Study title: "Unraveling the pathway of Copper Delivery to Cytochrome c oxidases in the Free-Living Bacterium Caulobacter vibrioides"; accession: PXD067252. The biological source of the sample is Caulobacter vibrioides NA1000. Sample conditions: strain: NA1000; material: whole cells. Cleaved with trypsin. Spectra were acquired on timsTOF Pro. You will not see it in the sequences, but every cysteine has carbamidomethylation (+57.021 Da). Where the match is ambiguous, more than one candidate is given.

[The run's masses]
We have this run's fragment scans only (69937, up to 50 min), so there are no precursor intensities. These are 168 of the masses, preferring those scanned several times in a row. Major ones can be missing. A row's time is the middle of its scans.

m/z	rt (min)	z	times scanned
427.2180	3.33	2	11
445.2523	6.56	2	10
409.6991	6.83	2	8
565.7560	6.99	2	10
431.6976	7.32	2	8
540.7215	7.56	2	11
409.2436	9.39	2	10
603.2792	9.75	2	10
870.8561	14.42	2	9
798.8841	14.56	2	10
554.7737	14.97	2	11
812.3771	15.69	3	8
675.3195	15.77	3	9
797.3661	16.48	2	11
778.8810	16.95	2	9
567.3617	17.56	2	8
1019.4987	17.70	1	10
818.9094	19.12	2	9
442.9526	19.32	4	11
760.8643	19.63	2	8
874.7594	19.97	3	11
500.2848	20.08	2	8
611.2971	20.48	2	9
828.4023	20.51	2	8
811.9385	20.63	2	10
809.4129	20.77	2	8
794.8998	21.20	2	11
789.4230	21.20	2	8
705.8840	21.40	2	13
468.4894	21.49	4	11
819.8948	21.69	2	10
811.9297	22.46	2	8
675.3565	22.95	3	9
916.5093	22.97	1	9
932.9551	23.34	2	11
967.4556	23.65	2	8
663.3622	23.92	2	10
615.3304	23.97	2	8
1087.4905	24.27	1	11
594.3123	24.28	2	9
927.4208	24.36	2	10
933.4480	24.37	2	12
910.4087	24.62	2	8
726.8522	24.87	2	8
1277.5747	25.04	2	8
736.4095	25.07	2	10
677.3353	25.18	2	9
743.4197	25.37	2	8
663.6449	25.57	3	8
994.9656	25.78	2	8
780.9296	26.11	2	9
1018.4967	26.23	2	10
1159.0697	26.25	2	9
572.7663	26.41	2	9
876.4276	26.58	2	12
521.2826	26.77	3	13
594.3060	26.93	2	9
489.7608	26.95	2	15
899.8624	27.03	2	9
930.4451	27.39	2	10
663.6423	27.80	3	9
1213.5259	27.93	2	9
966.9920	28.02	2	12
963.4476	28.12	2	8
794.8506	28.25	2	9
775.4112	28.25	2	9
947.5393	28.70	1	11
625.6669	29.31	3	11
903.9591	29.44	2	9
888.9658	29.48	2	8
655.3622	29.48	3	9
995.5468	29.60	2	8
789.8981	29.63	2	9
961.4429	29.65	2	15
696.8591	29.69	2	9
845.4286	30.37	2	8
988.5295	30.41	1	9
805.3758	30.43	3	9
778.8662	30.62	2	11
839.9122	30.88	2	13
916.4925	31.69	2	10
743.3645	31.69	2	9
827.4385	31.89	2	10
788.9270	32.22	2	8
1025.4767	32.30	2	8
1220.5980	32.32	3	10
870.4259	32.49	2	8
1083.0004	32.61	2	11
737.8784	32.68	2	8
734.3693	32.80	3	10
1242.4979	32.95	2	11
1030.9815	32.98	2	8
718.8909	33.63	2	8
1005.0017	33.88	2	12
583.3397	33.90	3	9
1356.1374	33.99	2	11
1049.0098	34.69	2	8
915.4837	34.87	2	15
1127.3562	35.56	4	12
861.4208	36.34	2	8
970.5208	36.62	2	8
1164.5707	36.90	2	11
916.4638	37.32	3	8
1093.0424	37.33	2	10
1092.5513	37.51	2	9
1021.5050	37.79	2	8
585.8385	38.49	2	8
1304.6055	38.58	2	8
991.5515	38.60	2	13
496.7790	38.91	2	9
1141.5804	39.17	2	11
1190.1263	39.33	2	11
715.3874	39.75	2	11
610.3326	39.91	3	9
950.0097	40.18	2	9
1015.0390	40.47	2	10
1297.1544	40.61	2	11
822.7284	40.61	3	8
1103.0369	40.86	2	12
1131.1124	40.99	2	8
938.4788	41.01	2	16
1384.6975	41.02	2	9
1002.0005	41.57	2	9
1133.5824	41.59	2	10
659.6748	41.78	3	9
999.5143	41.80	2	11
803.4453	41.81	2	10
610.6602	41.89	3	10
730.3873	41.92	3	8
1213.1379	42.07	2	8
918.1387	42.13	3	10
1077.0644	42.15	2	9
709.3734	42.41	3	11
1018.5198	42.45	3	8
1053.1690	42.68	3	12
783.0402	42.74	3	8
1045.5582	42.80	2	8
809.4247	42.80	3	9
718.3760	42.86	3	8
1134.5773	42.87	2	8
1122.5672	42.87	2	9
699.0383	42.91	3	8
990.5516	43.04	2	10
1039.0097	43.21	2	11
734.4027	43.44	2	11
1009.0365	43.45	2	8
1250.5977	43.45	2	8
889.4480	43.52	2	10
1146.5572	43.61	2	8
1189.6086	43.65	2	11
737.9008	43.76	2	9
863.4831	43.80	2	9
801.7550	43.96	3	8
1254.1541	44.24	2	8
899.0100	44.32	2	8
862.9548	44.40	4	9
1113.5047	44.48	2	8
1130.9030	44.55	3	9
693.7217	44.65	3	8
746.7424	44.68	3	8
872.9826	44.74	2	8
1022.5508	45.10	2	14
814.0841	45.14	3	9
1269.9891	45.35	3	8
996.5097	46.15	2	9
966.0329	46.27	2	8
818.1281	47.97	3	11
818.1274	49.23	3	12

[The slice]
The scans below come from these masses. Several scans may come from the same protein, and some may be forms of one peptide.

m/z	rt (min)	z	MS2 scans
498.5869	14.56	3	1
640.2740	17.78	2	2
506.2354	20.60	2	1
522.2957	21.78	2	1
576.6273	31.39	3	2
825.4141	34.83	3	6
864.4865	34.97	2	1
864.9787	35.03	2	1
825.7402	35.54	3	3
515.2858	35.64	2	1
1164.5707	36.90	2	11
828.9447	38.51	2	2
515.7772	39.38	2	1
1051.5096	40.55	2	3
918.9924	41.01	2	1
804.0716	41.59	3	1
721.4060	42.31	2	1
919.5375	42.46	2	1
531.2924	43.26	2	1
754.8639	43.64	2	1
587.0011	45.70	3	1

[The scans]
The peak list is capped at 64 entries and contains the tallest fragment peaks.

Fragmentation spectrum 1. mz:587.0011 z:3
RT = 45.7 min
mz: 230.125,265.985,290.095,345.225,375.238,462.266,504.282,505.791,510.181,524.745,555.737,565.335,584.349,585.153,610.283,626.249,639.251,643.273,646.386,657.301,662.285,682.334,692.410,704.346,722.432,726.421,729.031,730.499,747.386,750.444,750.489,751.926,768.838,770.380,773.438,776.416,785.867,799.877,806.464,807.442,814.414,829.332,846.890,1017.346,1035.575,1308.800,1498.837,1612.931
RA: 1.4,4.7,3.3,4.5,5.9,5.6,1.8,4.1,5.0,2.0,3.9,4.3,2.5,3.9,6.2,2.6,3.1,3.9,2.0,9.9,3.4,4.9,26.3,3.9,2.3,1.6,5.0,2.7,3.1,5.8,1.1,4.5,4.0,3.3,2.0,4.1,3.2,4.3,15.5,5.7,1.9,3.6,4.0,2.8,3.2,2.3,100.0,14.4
Assigned peaks: {"y3 +LSR": 375.238, "y4 +E": 504.282, "y7 +GLV": 773.438, "y12(2+)": 692.410, "y13 +D": 1498.837, "y14(2+) +L": 806.464, "b6": 776.416}
Best match: FLDLMRPLGLVELSR
Posterior probability: 0.99
Source protein: Acetolactate synthase small subunit (CCNA_02186, A0A0H3CBE5)

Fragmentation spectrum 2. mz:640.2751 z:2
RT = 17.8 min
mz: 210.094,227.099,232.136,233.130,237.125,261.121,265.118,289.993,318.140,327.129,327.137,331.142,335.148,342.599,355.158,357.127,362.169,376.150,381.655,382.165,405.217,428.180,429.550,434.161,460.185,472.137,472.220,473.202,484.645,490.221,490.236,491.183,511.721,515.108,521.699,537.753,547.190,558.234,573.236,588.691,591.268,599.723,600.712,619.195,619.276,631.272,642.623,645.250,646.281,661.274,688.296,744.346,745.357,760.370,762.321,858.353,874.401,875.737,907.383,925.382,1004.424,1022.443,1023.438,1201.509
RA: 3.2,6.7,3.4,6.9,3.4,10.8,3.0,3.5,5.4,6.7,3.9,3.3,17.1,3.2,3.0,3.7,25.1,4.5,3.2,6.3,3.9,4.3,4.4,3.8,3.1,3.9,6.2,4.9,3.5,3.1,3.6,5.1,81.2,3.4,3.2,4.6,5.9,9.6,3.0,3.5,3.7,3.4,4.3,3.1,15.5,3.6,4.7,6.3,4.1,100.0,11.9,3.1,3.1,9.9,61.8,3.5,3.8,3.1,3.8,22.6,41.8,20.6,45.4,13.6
Assigned peaks: {"y2 +CR": 335.148, "y5 +PND": 661.274, "y5(2+)": 331.142, "y6 +T": 762.321, "y7 +Y": 925.382, "y8 +P": 1022.443, "y8(2+)": 511.721, "b4": 355.158, "b6 +YT": 619.276, "y4-17": 547.190, "y7-18": 907.383, "y8-18": 1004.424, "prec-18(2+)": 631.272, "int. YT-28": 237.125, "int. YT": 265.118, "int. PND": 327.129, "int. PYT": 362.169, "int. TPND": 428.180, "int. PYTPND": 688.296}
Best match: AGEPYTPNDCR
Posterior probability: 0.99
Source protein: DNA mismatch repair protein MutS (mutS, Q9AC54)

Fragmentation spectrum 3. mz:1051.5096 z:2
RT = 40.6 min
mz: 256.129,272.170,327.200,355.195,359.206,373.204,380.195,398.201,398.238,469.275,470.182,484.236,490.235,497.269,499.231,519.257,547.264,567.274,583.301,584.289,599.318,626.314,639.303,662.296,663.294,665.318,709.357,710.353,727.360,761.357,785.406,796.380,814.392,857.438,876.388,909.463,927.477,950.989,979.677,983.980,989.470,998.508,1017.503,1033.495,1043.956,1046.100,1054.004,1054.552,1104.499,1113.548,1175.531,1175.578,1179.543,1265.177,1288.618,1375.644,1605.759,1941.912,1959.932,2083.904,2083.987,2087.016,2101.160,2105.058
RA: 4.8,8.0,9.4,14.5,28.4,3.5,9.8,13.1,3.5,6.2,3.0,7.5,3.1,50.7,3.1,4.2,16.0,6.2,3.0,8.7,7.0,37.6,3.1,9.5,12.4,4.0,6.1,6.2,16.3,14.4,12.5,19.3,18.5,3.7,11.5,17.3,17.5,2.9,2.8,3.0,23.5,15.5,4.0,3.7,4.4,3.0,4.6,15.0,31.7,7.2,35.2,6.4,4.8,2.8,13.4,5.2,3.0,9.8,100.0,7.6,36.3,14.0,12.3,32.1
Assigned peaks: {"y2 +PR": 272.170, "y3 +S": 359.206, "y4 +M": 490.235, "y5 +G": 547.264, "y6 +D": 662.296, "y7 +V": 761.357, "y8 +D": 876.388, "y9 +L": 989.470, "y10 +D": 1104.499, "y11 +A": 1175.531, "y12 +L": 1288.618, "y13 +S": 1375.644, "y15 +ET": 1605.759, "y19": 1959.932, "b5": 398.201, "b6 +V": 497.269, "b7 +E": 626.314, "b8 +T": 727.360, "b9 +S": 814.392, "b10 +L": 927.477, "b11 +A": 998.508, "b12 +D": 1113.548, "y19-18": 1941.912, "b5-18": 380.195, "b8-18": 709.357, "b9-18": 796.380, "b10-18": 909.463, "a6": 469.275, "int. APS": 256.129, "int. PSAV": 355.195, "int. TSLA": 373.204, "int. PSAVE": 484.236}
Best match: AAPSAVETSLADLDVDGMSPR
Posterior probability: 0.99
Source protein: DNA mismatch repair protein MutS (mutS, Q9AC54)

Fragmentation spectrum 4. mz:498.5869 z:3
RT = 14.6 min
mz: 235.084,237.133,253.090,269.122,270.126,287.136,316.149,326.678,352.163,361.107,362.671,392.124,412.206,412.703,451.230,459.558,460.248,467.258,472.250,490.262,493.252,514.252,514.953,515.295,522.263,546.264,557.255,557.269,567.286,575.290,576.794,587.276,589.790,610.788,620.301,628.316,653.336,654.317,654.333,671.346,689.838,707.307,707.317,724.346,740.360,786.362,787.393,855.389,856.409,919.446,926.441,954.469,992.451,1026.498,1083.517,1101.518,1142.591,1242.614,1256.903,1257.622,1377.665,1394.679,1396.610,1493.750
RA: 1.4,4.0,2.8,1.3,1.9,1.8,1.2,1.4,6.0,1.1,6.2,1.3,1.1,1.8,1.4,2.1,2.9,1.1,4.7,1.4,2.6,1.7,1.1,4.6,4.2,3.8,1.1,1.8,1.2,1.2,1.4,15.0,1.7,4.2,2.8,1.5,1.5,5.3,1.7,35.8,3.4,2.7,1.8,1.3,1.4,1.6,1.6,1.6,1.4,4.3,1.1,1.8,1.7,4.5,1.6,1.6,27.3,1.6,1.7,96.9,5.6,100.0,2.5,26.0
Assigned peaks: {"y4": 460.248, "y6 +PN": 671.346, "y9(2+) +TRD": 522.263, "y10 +V": 1142.591, "y11 +D": 1257.622, "y12 +H": 1394.679, "b2 +VH": 237.133, "b3 +D": 352.163, "b4 +V": 451.230, "b7(2+) +TRD": 412.206, "b10(2+) +PNG": 546.264, "y2-17": 287.136, "y5-17": 557.269, "y6-18": 653.336, "y6-17": 654.317, "y9-17": 1026.498, "y11-18(2+)": 620.301, "y12-17": 1377.665, "prec": 1493.750, "int. PNG": 269.122, "int. DVT": 316.149, "int. DVTR": 472.250}
Best match: VHDVTRDPNGVER
Posterior probability: 0.99
Source protein: Acetolactate synthase small subunit (CCNA_02186, A0A0H3CBE5)

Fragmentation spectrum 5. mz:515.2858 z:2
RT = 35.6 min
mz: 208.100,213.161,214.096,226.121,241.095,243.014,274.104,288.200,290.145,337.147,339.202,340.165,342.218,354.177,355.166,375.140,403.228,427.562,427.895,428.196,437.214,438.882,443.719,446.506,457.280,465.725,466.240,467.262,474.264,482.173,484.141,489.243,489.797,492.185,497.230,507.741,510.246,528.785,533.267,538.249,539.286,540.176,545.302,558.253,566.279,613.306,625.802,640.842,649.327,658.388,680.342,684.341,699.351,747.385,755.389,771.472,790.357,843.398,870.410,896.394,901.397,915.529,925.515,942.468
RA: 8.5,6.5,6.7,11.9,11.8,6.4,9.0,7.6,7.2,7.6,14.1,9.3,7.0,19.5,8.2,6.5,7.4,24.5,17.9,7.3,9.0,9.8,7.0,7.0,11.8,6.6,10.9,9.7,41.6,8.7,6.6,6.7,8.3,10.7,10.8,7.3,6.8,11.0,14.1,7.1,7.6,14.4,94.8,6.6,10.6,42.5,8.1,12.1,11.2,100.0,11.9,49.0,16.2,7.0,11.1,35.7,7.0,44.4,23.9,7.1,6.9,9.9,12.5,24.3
Assigned peaks: {"y2 +DR": 290.145, "y3 +I": 403.228, "y4 +A": 474.264, "y5 +A": 545.302, "y6 +L": 658.388, "y7 +L": 771.472, "y9 +GS": 915.529, "b3-18": 241.095, "b4-18": 354.177, "b5-18": 467.262, "b6-17": 539.286}
Best match: NGSLLAAIDR
Posterior probability: 0.99
Source protein: DNA mismatch repair protein MutS (mutS, Q9AC54)

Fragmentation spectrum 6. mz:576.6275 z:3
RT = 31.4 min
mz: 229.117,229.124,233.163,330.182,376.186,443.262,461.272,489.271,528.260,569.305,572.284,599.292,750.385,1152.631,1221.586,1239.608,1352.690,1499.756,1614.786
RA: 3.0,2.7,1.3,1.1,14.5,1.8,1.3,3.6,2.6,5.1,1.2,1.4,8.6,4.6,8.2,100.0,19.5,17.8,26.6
Assigned peaks: none
Best match: no confident match

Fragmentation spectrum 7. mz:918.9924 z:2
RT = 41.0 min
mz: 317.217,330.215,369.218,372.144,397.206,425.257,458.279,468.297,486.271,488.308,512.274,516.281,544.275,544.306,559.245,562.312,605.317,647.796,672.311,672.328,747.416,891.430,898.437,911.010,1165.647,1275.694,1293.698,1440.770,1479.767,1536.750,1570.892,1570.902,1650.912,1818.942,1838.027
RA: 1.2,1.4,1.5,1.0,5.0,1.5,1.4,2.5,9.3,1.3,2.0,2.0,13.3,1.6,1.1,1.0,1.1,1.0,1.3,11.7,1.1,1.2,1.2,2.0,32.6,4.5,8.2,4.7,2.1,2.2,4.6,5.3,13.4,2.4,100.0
Assigned peaks: {"y3 +IHR": 425.257, "y8(2+)": 486.271, "y10 +PP": 1165.647, "y11 +Q": 1293.698, "y12 +F": 1440.770, "y14 +PL": 1650.912, "b4": 397.206, "b5 +F": 544.275, "b6 +Q": 672.328, "y11-18": 1275.694, "a5": 516.281}
Best match: ADPLFQPPLNATFIHR
Posterior probability: 0.90
Source protein: DNA mismatch repair protein MutS (mutS, Q9AC54)

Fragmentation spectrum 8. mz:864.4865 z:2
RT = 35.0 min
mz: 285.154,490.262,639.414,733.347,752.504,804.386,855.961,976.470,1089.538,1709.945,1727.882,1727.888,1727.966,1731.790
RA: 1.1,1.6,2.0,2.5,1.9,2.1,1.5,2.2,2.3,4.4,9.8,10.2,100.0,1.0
Assigned peaks: {"y5": 490.262, "y8 +GAD": 733.347, "y9 +A": 804.386, "y11 +TA": 976.470, "b6": 639.414, "b7 +L": 752.504, "prec": 1727.966}
Best match: KLLNGLLTAAGADSAGQK
Posterior probability: 0.90
Source protein: Histidine--tRNA ligase (hisS, Q9A2P3)

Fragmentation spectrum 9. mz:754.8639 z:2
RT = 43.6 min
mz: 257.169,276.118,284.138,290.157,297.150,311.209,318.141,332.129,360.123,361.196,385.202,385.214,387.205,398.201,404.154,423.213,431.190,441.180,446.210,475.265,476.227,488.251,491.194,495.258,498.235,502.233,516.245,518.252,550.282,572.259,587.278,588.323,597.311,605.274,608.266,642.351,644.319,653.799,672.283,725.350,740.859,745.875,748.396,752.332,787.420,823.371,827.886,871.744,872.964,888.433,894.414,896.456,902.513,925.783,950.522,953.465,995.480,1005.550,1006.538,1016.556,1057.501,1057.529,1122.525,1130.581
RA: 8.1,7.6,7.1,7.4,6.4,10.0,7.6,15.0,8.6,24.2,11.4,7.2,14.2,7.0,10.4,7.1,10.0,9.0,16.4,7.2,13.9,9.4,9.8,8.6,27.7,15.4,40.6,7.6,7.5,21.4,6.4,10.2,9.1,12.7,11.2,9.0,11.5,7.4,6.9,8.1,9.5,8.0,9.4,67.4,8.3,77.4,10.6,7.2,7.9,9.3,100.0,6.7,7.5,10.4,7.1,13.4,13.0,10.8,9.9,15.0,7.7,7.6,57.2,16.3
Assigned peaks: {"y2 +WR": 361.196, "y3 +D": 476.227, "y4 +E": 605.274, "y5 +F": 752.332, "y6 +A": 823.371, "y7 +A": 894.414, "y9 +EV": 1122.525, "b4": 387.205, "b5 +E": 516.245, "y11-18(2+)": 653.799, "b5-18": 498.235, "b6-18": 597.311, "a5": 488.251, "int. AME": 332.129}
Best match: ALAMEVAAFEDWR
Posterior probability: 0.99
Source protein: DNA mismatch repair protein MutS (mutS, Q9AC54)

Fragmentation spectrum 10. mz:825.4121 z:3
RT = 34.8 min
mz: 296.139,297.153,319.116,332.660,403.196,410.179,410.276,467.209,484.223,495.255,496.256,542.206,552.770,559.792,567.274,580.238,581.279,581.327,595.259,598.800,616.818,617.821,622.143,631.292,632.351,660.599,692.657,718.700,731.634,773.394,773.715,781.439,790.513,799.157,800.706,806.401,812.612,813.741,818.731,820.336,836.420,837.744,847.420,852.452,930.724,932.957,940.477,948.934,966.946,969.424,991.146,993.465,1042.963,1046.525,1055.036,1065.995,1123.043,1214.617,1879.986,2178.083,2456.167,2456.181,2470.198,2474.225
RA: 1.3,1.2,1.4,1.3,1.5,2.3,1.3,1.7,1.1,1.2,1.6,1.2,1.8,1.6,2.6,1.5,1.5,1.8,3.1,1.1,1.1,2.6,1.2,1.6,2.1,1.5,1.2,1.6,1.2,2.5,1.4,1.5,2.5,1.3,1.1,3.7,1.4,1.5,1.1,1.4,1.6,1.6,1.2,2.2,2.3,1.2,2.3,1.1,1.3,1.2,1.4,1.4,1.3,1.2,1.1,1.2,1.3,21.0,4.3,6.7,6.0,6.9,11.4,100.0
Assigned peaks: {"y5": 581.327, "y8 +AAE": 852.452, "y9(2+) +H": 495.255, "y11 +PQ": 1214.617, "y18": 1879.986, "y18(2+)": 940.477, "b3 +GTH": 296.139, "b4 +N": 410.179, "b6 +GQ": 595.259, "b8(2+) +PI": 403.196, "b11(2+) +PMA": 552.770, "b12(2+) +G": 581.279, "b17(2+)": 847.420, "y11-18(2+)": 598.800, "prec": 2474.225}
Best match: GTHNGQPIPMAGVPQHAAEAYLSK
Posterior probability: 0.90
Source protein: DNA mismatch repair protein MutS (mutS, Q9AC54)

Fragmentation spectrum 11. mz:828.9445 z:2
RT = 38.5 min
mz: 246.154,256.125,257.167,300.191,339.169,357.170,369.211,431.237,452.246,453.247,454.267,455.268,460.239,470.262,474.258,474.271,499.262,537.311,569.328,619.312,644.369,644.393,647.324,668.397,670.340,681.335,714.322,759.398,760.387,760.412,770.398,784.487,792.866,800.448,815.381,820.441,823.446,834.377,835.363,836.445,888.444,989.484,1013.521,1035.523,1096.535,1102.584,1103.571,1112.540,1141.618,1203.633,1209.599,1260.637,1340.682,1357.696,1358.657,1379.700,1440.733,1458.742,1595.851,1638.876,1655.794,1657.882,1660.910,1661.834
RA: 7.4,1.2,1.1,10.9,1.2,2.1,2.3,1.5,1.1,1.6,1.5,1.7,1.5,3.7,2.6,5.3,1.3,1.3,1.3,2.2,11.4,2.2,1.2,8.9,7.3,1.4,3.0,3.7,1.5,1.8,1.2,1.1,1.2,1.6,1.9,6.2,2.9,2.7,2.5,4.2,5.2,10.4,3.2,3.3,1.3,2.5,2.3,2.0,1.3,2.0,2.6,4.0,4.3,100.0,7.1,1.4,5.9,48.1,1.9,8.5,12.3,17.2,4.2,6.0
Assigned peaks: {"y2 +AR": 246.154, "y4 +LD": 474.271, "y6 +GL": 644.369, "y7 +D": 759.398, "y8 +E": 888.444, "y9 +T": 989.484, "y10 +L": 1102.584, "y11 +T": 1203.633, "y12 +G": 1260.637, "y13 +P": 1357.696, "y14 +T": 1458.742, "b3 +VVT": 300.191, "b5 +PG": 454.267, "b7 +TL": 668.397, "b10 +TED": 1013.521, "y13-17": 1340.682, "y13-18(2+)": 670.340, "y14-18": 1440.733, "y15-18(2+)": 770.398, "b6-18": 537.311, "prec-17(2+)": 820.441, "int. PGTL": 369.211, "int. PGTLT": 470.262}
Best match: VVTPGTLTEDGLLDAR
Posterior probability: 0.99
Source protein: DNA mismatch repair protein MutS (mutS, Q9AC54)

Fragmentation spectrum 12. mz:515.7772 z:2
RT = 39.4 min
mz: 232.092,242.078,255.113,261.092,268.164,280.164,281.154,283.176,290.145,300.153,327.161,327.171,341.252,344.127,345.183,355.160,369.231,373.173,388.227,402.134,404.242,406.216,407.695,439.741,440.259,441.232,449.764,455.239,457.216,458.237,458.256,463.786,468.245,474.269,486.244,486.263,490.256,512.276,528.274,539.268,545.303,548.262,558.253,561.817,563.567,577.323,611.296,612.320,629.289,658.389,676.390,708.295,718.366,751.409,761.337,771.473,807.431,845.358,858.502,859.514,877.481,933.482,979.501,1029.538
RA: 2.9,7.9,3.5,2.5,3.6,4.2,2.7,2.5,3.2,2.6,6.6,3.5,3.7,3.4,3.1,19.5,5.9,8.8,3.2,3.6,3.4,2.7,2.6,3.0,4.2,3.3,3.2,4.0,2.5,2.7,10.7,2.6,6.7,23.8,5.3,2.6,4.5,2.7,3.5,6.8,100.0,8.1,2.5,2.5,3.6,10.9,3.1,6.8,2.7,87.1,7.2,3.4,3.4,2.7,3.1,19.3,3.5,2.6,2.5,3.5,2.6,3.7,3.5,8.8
Relative to scan 5, the neutral mass is about 0.98 Da heavier. Recurring here: that scan's y2, y4, y5, y6 and y7.
Assigned peaks: {"y2 +DR": 290.145, "y4 +AI": 474.269, "y5 +A": 545.303, "y6 +L": 658.389, "y7 +L": 771.473, "y8 +S": 858.502, "b4": 373.173, "b5 +L": 486.263, "y5-17": 528.274, "b3-18": 242.078, "b4-18": 355.160, "b5-18": 468.245, "b7-17": 611.296, "a3": 232.092}
Best match: N[Deamidated]GSLLAAIDR
Posterior probability: 0.98
Source protein: DNA mismatch repair protein MutS (mutS, Q9AC54)

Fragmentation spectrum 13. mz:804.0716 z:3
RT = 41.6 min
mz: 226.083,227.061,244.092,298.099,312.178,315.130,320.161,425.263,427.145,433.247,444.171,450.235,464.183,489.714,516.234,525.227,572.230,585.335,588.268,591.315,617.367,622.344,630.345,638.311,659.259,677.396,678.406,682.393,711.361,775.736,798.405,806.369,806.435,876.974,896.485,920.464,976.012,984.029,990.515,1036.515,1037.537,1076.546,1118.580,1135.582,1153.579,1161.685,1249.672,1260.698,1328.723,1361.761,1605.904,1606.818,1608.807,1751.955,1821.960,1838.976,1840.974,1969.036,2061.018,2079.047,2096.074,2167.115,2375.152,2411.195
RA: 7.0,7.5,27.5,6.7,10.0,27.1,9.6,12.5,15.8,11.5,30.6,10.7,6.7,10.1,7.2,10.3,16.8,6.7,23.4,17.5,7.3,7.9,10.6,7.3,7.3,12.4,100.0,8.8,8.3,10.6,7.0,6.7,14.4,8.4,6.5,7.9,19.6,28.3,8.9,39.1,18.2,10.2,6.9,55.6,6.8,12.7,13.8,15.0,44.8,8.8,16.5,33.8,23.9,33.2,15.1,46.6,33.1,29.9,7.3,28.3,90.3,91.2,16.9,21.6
Assigned peaks: {"y2 +HR": 312.178, "y3 +L": 425.263, "y6 +PGV": 678.406, "y9 +DNE": 1036.515, "y10 +V": 1135.582, "y12 +LL": 1361.761, "y16": 1751.955, "y17 +S": 1838.976, "y18(2+) +Q": 984.029, "y19 +E": 2096.074, "y20 +A": 2167.115, "b2 +DQ": 244.092, "b3 +A": 315.130, "b4 +E": 444.171, "b5 +Q": 572.230, "b6 +S": 659.259, "y17-17": 1821.960, "y19-17": 2079.047, "b2-18": 226.083, "b3-17": 298.099, "b4-17": 427.145, "prec-17(3+)": 798.405, "int. ATF": 320.161, "int. TFAL": 433.247}
Best match: DQAEQSATFALLVDNEPGVLHR
Posterior probability: 0.99
Source protein: Acetolactate synthase small subunit (CCNA_02186, A0A0H3CBE5)

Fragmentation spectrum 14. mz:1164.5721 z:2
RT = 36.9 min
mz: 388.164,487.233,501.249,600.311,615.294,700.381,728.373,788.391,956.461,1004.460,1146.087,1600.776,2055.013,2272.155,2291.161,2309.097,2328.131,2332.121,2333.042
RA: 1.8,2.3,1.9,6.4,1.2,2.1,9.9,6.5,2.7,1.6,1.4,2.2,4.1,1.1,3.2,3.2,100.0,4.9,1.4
Assigned peaks: {"y7": 788.391, "y9 +SE": 1004.460, "y15": 1600.776, "y20": 2055.013, "b4": 388.164, "b5 +L": 501.249, "b6 +V": 600.311, "b7 +Q": 728.373, "b9 +PM": 956.461, "a7": 700.381, "prec": 2328.131}
Best match: ICGGLVQPMPSALSEPQASETR
Posterior probability: 0.90
Source protein: DNA mismatch repair protein MutS (mutS, Q9AC54)

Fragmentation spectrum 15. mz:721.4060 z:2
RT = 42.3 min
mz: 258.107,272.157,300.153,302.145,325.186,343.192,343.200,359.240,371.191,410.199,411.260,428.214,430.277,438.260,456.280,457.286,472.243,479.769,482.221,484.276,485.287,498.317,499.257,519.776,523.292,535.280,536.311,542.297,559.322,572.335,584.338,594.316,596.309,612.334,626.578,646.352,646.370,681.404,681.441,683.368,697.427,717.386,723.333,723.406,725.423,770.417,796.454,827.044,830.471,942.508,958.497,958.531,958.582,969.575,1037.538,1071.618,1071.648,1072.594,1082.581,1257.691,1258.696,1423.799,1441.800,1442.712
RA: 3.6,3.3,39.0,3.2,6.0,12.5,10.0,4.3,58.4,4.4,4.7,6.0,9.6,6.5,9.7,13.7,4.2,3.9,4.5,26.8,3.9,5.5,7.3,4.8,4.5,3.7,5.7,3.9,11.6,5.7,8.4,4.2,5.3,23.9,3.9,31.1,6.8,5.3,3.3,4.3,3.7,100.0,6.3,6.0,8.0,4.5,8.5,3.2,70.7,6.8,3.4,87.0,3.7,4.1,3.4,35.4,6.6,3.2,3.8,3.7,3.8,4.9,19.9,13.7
Assigned peaks: {"y3 +LAR": 359.240, "y4 +A": 430.277, "y5 +E": 559.322, "y6 +S": 646.352, "y7 +A": 717.386, "y8 +I": 830.471, "y9 +Q": 958.531, "y9(2+)": 479.769, "y10 +I": 1071.618, "y10(2+)": 536.311, "b3 +LAD": 300.153, "b4 +A": 371.191, "b5 +I": 484.276, "b6 +Q": 612.334, "b7 +I": 725.423, "b8 +A": 796.454, "y5-17": 542.297, "a3": 272.157, "a4": 343.200, "a5": 456.280, "a6": 584.338, "a7": 697.427, "prec": 1441.800, "int. ADA": 258.107, "int. DAIQ": 428.214}
Best match: LADAIQIASEALAR
Posterior probability: 0.99
Source protein: DNA mismatch repair protein MutS (mutS, Q9AC54)

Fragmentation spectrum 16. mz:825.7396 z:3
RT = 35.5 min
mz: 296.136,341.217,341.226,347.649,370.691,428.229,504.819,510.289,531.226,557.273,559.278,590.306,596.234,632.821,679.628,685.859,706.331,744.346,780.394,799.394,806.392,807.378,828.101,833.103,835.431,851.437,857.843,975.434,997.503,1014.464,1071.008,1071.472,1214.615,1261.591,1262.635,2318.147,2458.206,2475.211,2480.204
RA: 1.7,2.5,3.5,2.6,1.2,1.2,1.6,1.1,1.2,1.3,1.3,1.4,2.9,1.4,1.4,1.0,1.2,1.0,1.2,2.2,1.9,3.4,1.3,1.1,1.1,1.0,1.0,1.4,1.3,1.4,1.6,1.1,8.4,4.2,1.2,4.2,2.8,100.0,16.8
Compared with scan 10, this peptide measures about 0.98 Da heavier. Recurring here: that scan's b3 and y11. Moved by the same mass: scan 10's b6 to 596.234.
Assigned peaks: {"y4": 510.289, "y10(2+)": 559.278, "y11 +P": 1214.615, "y13(2+) +GV": 685.859, "y16(2+) +PMA": 835.431, "b3 +GTH": 296.136, "b6 +N[Deamidated]GQ": 596.234, "b8 +PI": 806.392, "b13": 1261.591, "prec": 2475.211}
Best match: GTHN[Deamidated]GQPIPMAGVPQHAAEAYLSK
Posterior probability: 0.80
Alternatives: GTHNGQ[Deamidated]PIPMAGVPQHAAEAYLSK, 0.10
Same sequence; the site is what is uncertain.
Source protein: DNA mismatch repair protein MutS (mutS, Q9AC54)

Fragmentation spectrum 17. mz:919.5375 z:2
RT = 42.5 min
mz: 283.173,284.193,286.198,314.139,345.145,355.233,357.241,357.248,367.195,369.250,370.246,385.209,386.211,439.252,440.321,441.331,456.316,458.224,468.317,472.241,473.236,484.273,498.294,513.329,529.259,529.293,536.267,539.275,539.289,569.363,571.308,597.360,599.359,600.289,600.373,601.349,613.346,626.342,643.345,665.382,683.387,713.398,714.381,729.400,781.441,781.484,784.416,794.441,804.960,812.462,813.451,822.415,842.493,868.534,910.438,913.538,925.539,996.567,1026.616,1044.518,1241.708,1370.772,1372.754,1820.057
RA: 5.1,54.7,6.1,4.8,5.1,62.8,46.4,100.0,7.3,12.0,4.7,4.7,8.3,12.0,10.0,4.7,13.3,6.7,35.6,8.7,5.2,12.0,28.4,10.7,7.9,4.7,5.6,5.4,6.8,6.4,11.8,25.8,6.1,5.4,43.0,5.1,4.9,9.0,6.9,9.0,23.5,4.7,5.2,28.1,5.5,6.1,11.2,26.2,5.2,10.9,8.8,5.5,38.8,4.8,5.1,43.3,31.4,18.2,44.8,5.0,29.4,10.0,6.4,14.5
Assigned peaks: {"y3 +PLK": 357.248, "y4 +V": 456.316, "y6 +SG": 600.373, "y7 +E": 729.400, "y8 +L": 842.493, "y9 +A": 913.538, "y10 +L": 1026.616, "y12 +SQ": 1241.708, "y13 +E": 1370.772, "y16(2+) +AAL": 813.451, "b3 +VIA": 284.193, "b4 +A": 355.233, "b5 +L": 468.317, "b6 +E": 597.360, "b8 +SQ": 812.462, "b9 +L": 925.539, "b10 +A": 996.567, "b8-18": 794.441, "a5": 440.321, "a6": 569.363, "int. IAAL": 369.250, "int. AALE": 385.209, "int. LESQ": 458.224}
Best match: VIAALESQLALESGVPLK
Posterior probability: 0.99
Source protein: DNA mismatch repair protein MutS (mutS, Q9AC54)

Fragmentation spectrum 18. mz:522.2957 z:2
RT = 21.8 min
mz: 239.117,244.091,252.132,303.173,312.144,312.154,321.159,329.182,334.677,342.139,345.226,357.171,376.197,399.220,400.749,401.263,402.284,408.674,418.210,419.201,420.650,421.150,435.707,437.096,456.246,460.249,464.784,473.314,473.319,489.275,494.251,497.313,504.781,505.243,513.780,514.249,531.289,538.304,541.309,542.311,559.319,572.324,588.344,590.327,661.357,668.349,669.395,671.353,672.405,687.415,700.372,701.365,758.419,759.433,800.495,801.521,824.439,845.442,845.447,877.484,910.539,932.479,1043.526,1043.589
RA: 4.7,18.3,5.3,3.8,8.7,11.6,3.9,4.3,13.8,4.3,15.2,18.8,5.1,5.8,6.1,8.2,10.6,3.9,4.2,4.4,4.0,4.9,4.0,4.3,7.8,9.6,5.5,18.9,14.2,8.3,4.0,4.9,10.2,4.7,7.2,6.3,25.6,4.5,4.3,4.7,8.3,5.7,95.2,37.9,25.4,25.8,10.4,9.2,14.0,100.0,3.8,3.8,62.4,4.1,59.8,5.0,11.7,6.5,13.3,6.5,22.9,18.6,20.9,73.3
Assigned peaks: {"y3 +VRK": 402.284, "y4 +A": 473.319, "y5 +D": 588.344, "y6 +V": 687.415, "y7 +L": 800.495, "y7(2+)": 400.749, "y8(2+) +Q": 464.784, "b2 +DQ": 244.091, "b3 +L": 357.171, "b4 +V": 456.246, "y6-18": 669.395, "y8-18": 910.539, "a3": 329.182, "prec-17(2+)": 513.780, "prec": 1043.589, "int. LVDA": 399.220}
Best match: DQLVDAVRK
Posterior probability: 0.99
Source protein: Histidine--tRNA ligase (hisS, Q9A2P3)
Likely co-fragmented peptide: LSSPATLNSR, 2+, precursor 523.29. Ions: y4 489.275, y5 590.327, y6 661.357, y7 758.419, y8 845.447, y9 932.479

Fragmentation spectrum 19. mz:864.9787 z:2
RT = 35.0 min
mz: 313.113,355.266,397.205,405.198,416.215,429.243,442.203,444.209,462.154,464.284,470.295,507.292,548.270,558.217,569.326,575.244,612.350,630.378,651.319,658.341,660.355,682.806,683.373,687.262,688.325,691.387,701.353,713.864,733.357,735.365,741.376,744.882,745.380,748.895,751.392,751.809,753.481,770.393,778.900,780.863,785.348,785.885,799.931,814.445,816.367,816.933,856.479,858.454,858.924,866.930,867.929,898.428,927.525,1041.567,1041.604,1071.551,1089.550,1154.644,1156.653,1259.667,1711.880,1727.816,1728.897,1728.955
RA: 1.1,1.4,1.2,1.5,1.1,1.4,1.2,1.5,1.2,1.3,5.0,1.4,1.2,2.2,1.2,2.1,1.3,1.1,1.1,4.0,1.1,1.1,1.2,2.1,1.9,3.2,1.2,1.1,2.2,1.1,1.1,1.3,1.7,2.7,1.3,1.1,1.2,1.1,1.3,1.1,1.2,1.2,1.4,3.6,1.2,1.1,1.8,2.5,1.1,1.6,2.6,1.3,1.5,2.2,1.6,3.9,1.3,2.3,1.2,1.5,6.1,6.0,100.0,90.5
Assigned peaks: none
Best match: no reliable match

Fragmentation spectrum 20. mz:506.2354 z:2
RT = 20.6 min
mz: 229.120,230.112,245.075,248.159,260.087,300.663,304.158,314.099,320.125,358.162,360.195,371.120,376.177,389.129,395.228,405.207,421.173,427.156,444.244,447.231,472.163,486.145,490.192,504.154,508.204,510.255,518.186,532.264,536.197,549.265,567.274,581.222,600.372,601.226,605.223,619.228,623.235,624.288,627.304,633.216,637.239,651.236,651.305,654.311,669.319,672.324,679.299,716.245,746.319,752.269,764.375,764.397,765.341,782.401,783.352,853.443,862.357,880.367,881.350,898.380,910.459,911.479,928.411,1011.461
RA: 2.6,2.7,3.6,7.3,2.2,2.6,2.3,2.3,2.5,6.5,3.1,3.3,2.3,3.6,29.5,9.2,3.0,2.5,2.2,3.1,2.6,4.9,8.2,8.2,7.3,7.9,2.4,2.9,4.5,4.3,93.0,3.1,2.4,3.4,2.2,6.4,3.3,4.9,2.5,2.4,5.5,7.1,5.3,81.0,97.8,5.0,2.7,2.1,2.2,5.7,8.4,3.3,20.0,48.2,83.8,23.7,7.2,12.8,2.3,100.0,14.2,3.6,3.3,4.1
Assigned peaks: {"y2 +TK": 248.159, "y3 +F": 395.228, "y4 +D": 510.255, "y5 +G": 567.274, "y6 +S": 654.311, "y7 +E": 783.352, "y8 +D": 898.380, "b2 +LD": 229.120, "b3 +E": 358.162, "y5-18": 549.265, "y7-18": 765.341, "y8-18": 880.367, "y8-17": 881.350, "prec": 1011.461, "int. DE": 245.075, "int. SGD": 260.087, "int. GDF": 320.125, "int. DESG": 389.129, "int. GDFT": 421.173}
Best match: LDESGDFTK
Posterior probability: 0.99
Source protein: Histidine--tRNA ligase (hisS, Q9A2P3)
Likely co-fragmented peptide: TGALTYTER, 2+, precursor 506.26. Ions: b3 230.112, y3 405.207, b5 444.244, y5 669.319, y6 782.401, y7 853.443, y8 910.459

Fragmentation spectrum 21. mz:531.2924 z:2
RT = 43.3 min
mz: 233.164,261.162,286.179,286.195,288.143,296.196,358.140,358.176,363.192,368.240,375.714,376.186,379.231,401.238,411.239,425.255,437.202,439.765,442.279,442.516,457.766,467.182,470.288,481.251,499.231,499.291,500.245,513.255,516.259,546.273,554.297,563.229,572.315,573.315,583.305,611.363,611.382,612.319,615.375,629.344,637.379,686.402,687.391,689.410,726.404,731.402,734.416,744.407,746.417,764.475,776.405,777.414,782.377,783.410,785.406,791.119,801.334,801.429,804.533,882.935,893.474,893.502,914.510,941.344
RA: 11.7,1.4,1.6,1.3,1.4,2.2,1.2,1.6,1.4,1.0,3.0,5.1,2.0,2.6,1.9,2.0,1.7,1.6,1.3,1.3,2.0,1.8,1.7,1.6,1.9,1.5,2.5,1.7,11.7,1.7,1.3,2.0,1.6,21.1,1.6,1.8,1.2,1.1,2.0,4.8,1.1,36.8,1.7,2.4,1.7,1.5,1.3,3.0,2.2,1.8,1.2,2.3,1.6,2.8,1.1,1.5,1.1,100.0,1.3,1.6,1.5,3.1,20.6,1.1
Relative to scan 1, this peptide measures about 697.41 Da lighter. The peaks in common include scan 1's b6. Shifted by that mass, divided by the ion's charge: that scan's y13 to 801.429 (y7 here), y14(2+) to 457.766 (y8(2+) here).
Assigned peaks: {"y3 +PLG": 286.179, "y4 +R": 442.279, "y5 +M": 573.315, "y6 +L": 686.402, "y7 +D": 801.429, "y8 +L": 914.510, "y8(2+)": 457.766, "b2 +FL": 261.162, "b3 +D": 376.186, "b6 +LMR": 776.405, "y4-17": 425.255, "y7-18": 783.410, "b3-18": 358.176, "a2": 233.164, "int. DLMR": 516.259}
Best match: FLDLMRPLG
Posterior probability: 0.99
Source protein: Acetolactate synthase small subunit (CCNA_02186, A0A0H3CBE5)

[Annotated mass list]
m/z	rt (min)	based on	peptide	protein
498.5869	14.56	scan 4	VHDVTRDPNGVER	Acetolactate synthase small subunit (A0A0H3CBE5)
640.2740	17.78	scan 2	AGEPYTPNDCR	mutS
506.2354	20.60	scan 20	LDESGDFTK	hisS
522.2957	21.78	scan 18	DQLVDAVRK	hisS
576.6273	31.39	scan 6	no label	-
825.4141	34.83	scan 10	GTHNGQPIPMAGVPQHAAEAYLSK	mutS
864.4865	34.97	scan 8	KLLNGLLTAAGADSAGQK	hisS
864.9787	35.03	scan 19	no label	-
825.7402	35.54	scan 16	GTHN[Deamidated]GQPIPMAGVPQHAAEAYLSK (site uncertain)	mutS
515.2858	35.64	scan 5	NGSLLAAIDR	mutS
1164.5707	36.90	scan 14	ICGGLVQPMPSALSEPQASETR	mutS
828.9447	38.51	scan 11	VVTPGTLTEDGLLDAR	mutS
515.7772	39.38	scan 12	N[Deamidated]GSLLAAIDR	mutS
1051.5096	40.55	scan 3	AAPSAVETSLADLDVDGMSPR	mutS
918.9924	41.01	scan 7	ADPLFQPPLNATFIHR	mutS
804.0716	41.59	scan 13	DQAEQSATFALLVDNEPGVLHR	Acetolactate synthase small subunit (A0A0H3CBE5)
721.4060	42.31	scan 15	LADAIQIASEALAR	mutS
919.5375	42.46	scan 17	VIAALESQLALESGVPLK	mutS
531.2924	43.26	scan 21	FLDLMRPLG	Acetolactate synthase small subunit (A0A0H3CBE5)
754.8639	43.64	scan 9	ALAMEVAAFEDWR	mutS
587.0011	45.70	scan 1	FLDLMRPLGLVELSR	Acetolactate synthase small subunit (A0A0H3CBE5)

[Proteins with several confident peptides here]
- Scans 1, 4, 13 and 21: 4 peptides of Acetolactate synthase small subunit (CCNA_02186, A0A0H3CBE5). These scans cover residues 19-40, 96-108 and 158-172 of its 185 residues.
- Scans 2, 3, 5, 7, 9, 10, 11, 12, 14, 15, 16 and 17: 10 peptides of DNA mismatch repair protein MutS (mutS, Q9AC54). These scans cover residues 67-90, 126-141, 208-229, 304-313, 476-493, 511-526, 554-566, 572-585, 629-639 and 868-888 of its 903 residues.
- Scans 8, 18 and 20: 3 peptides of Histidine--tRNA ligase (hisS, Q9A2P3). These scans cover residues 180-197, 224-232 and 483-491 of its 495 residues.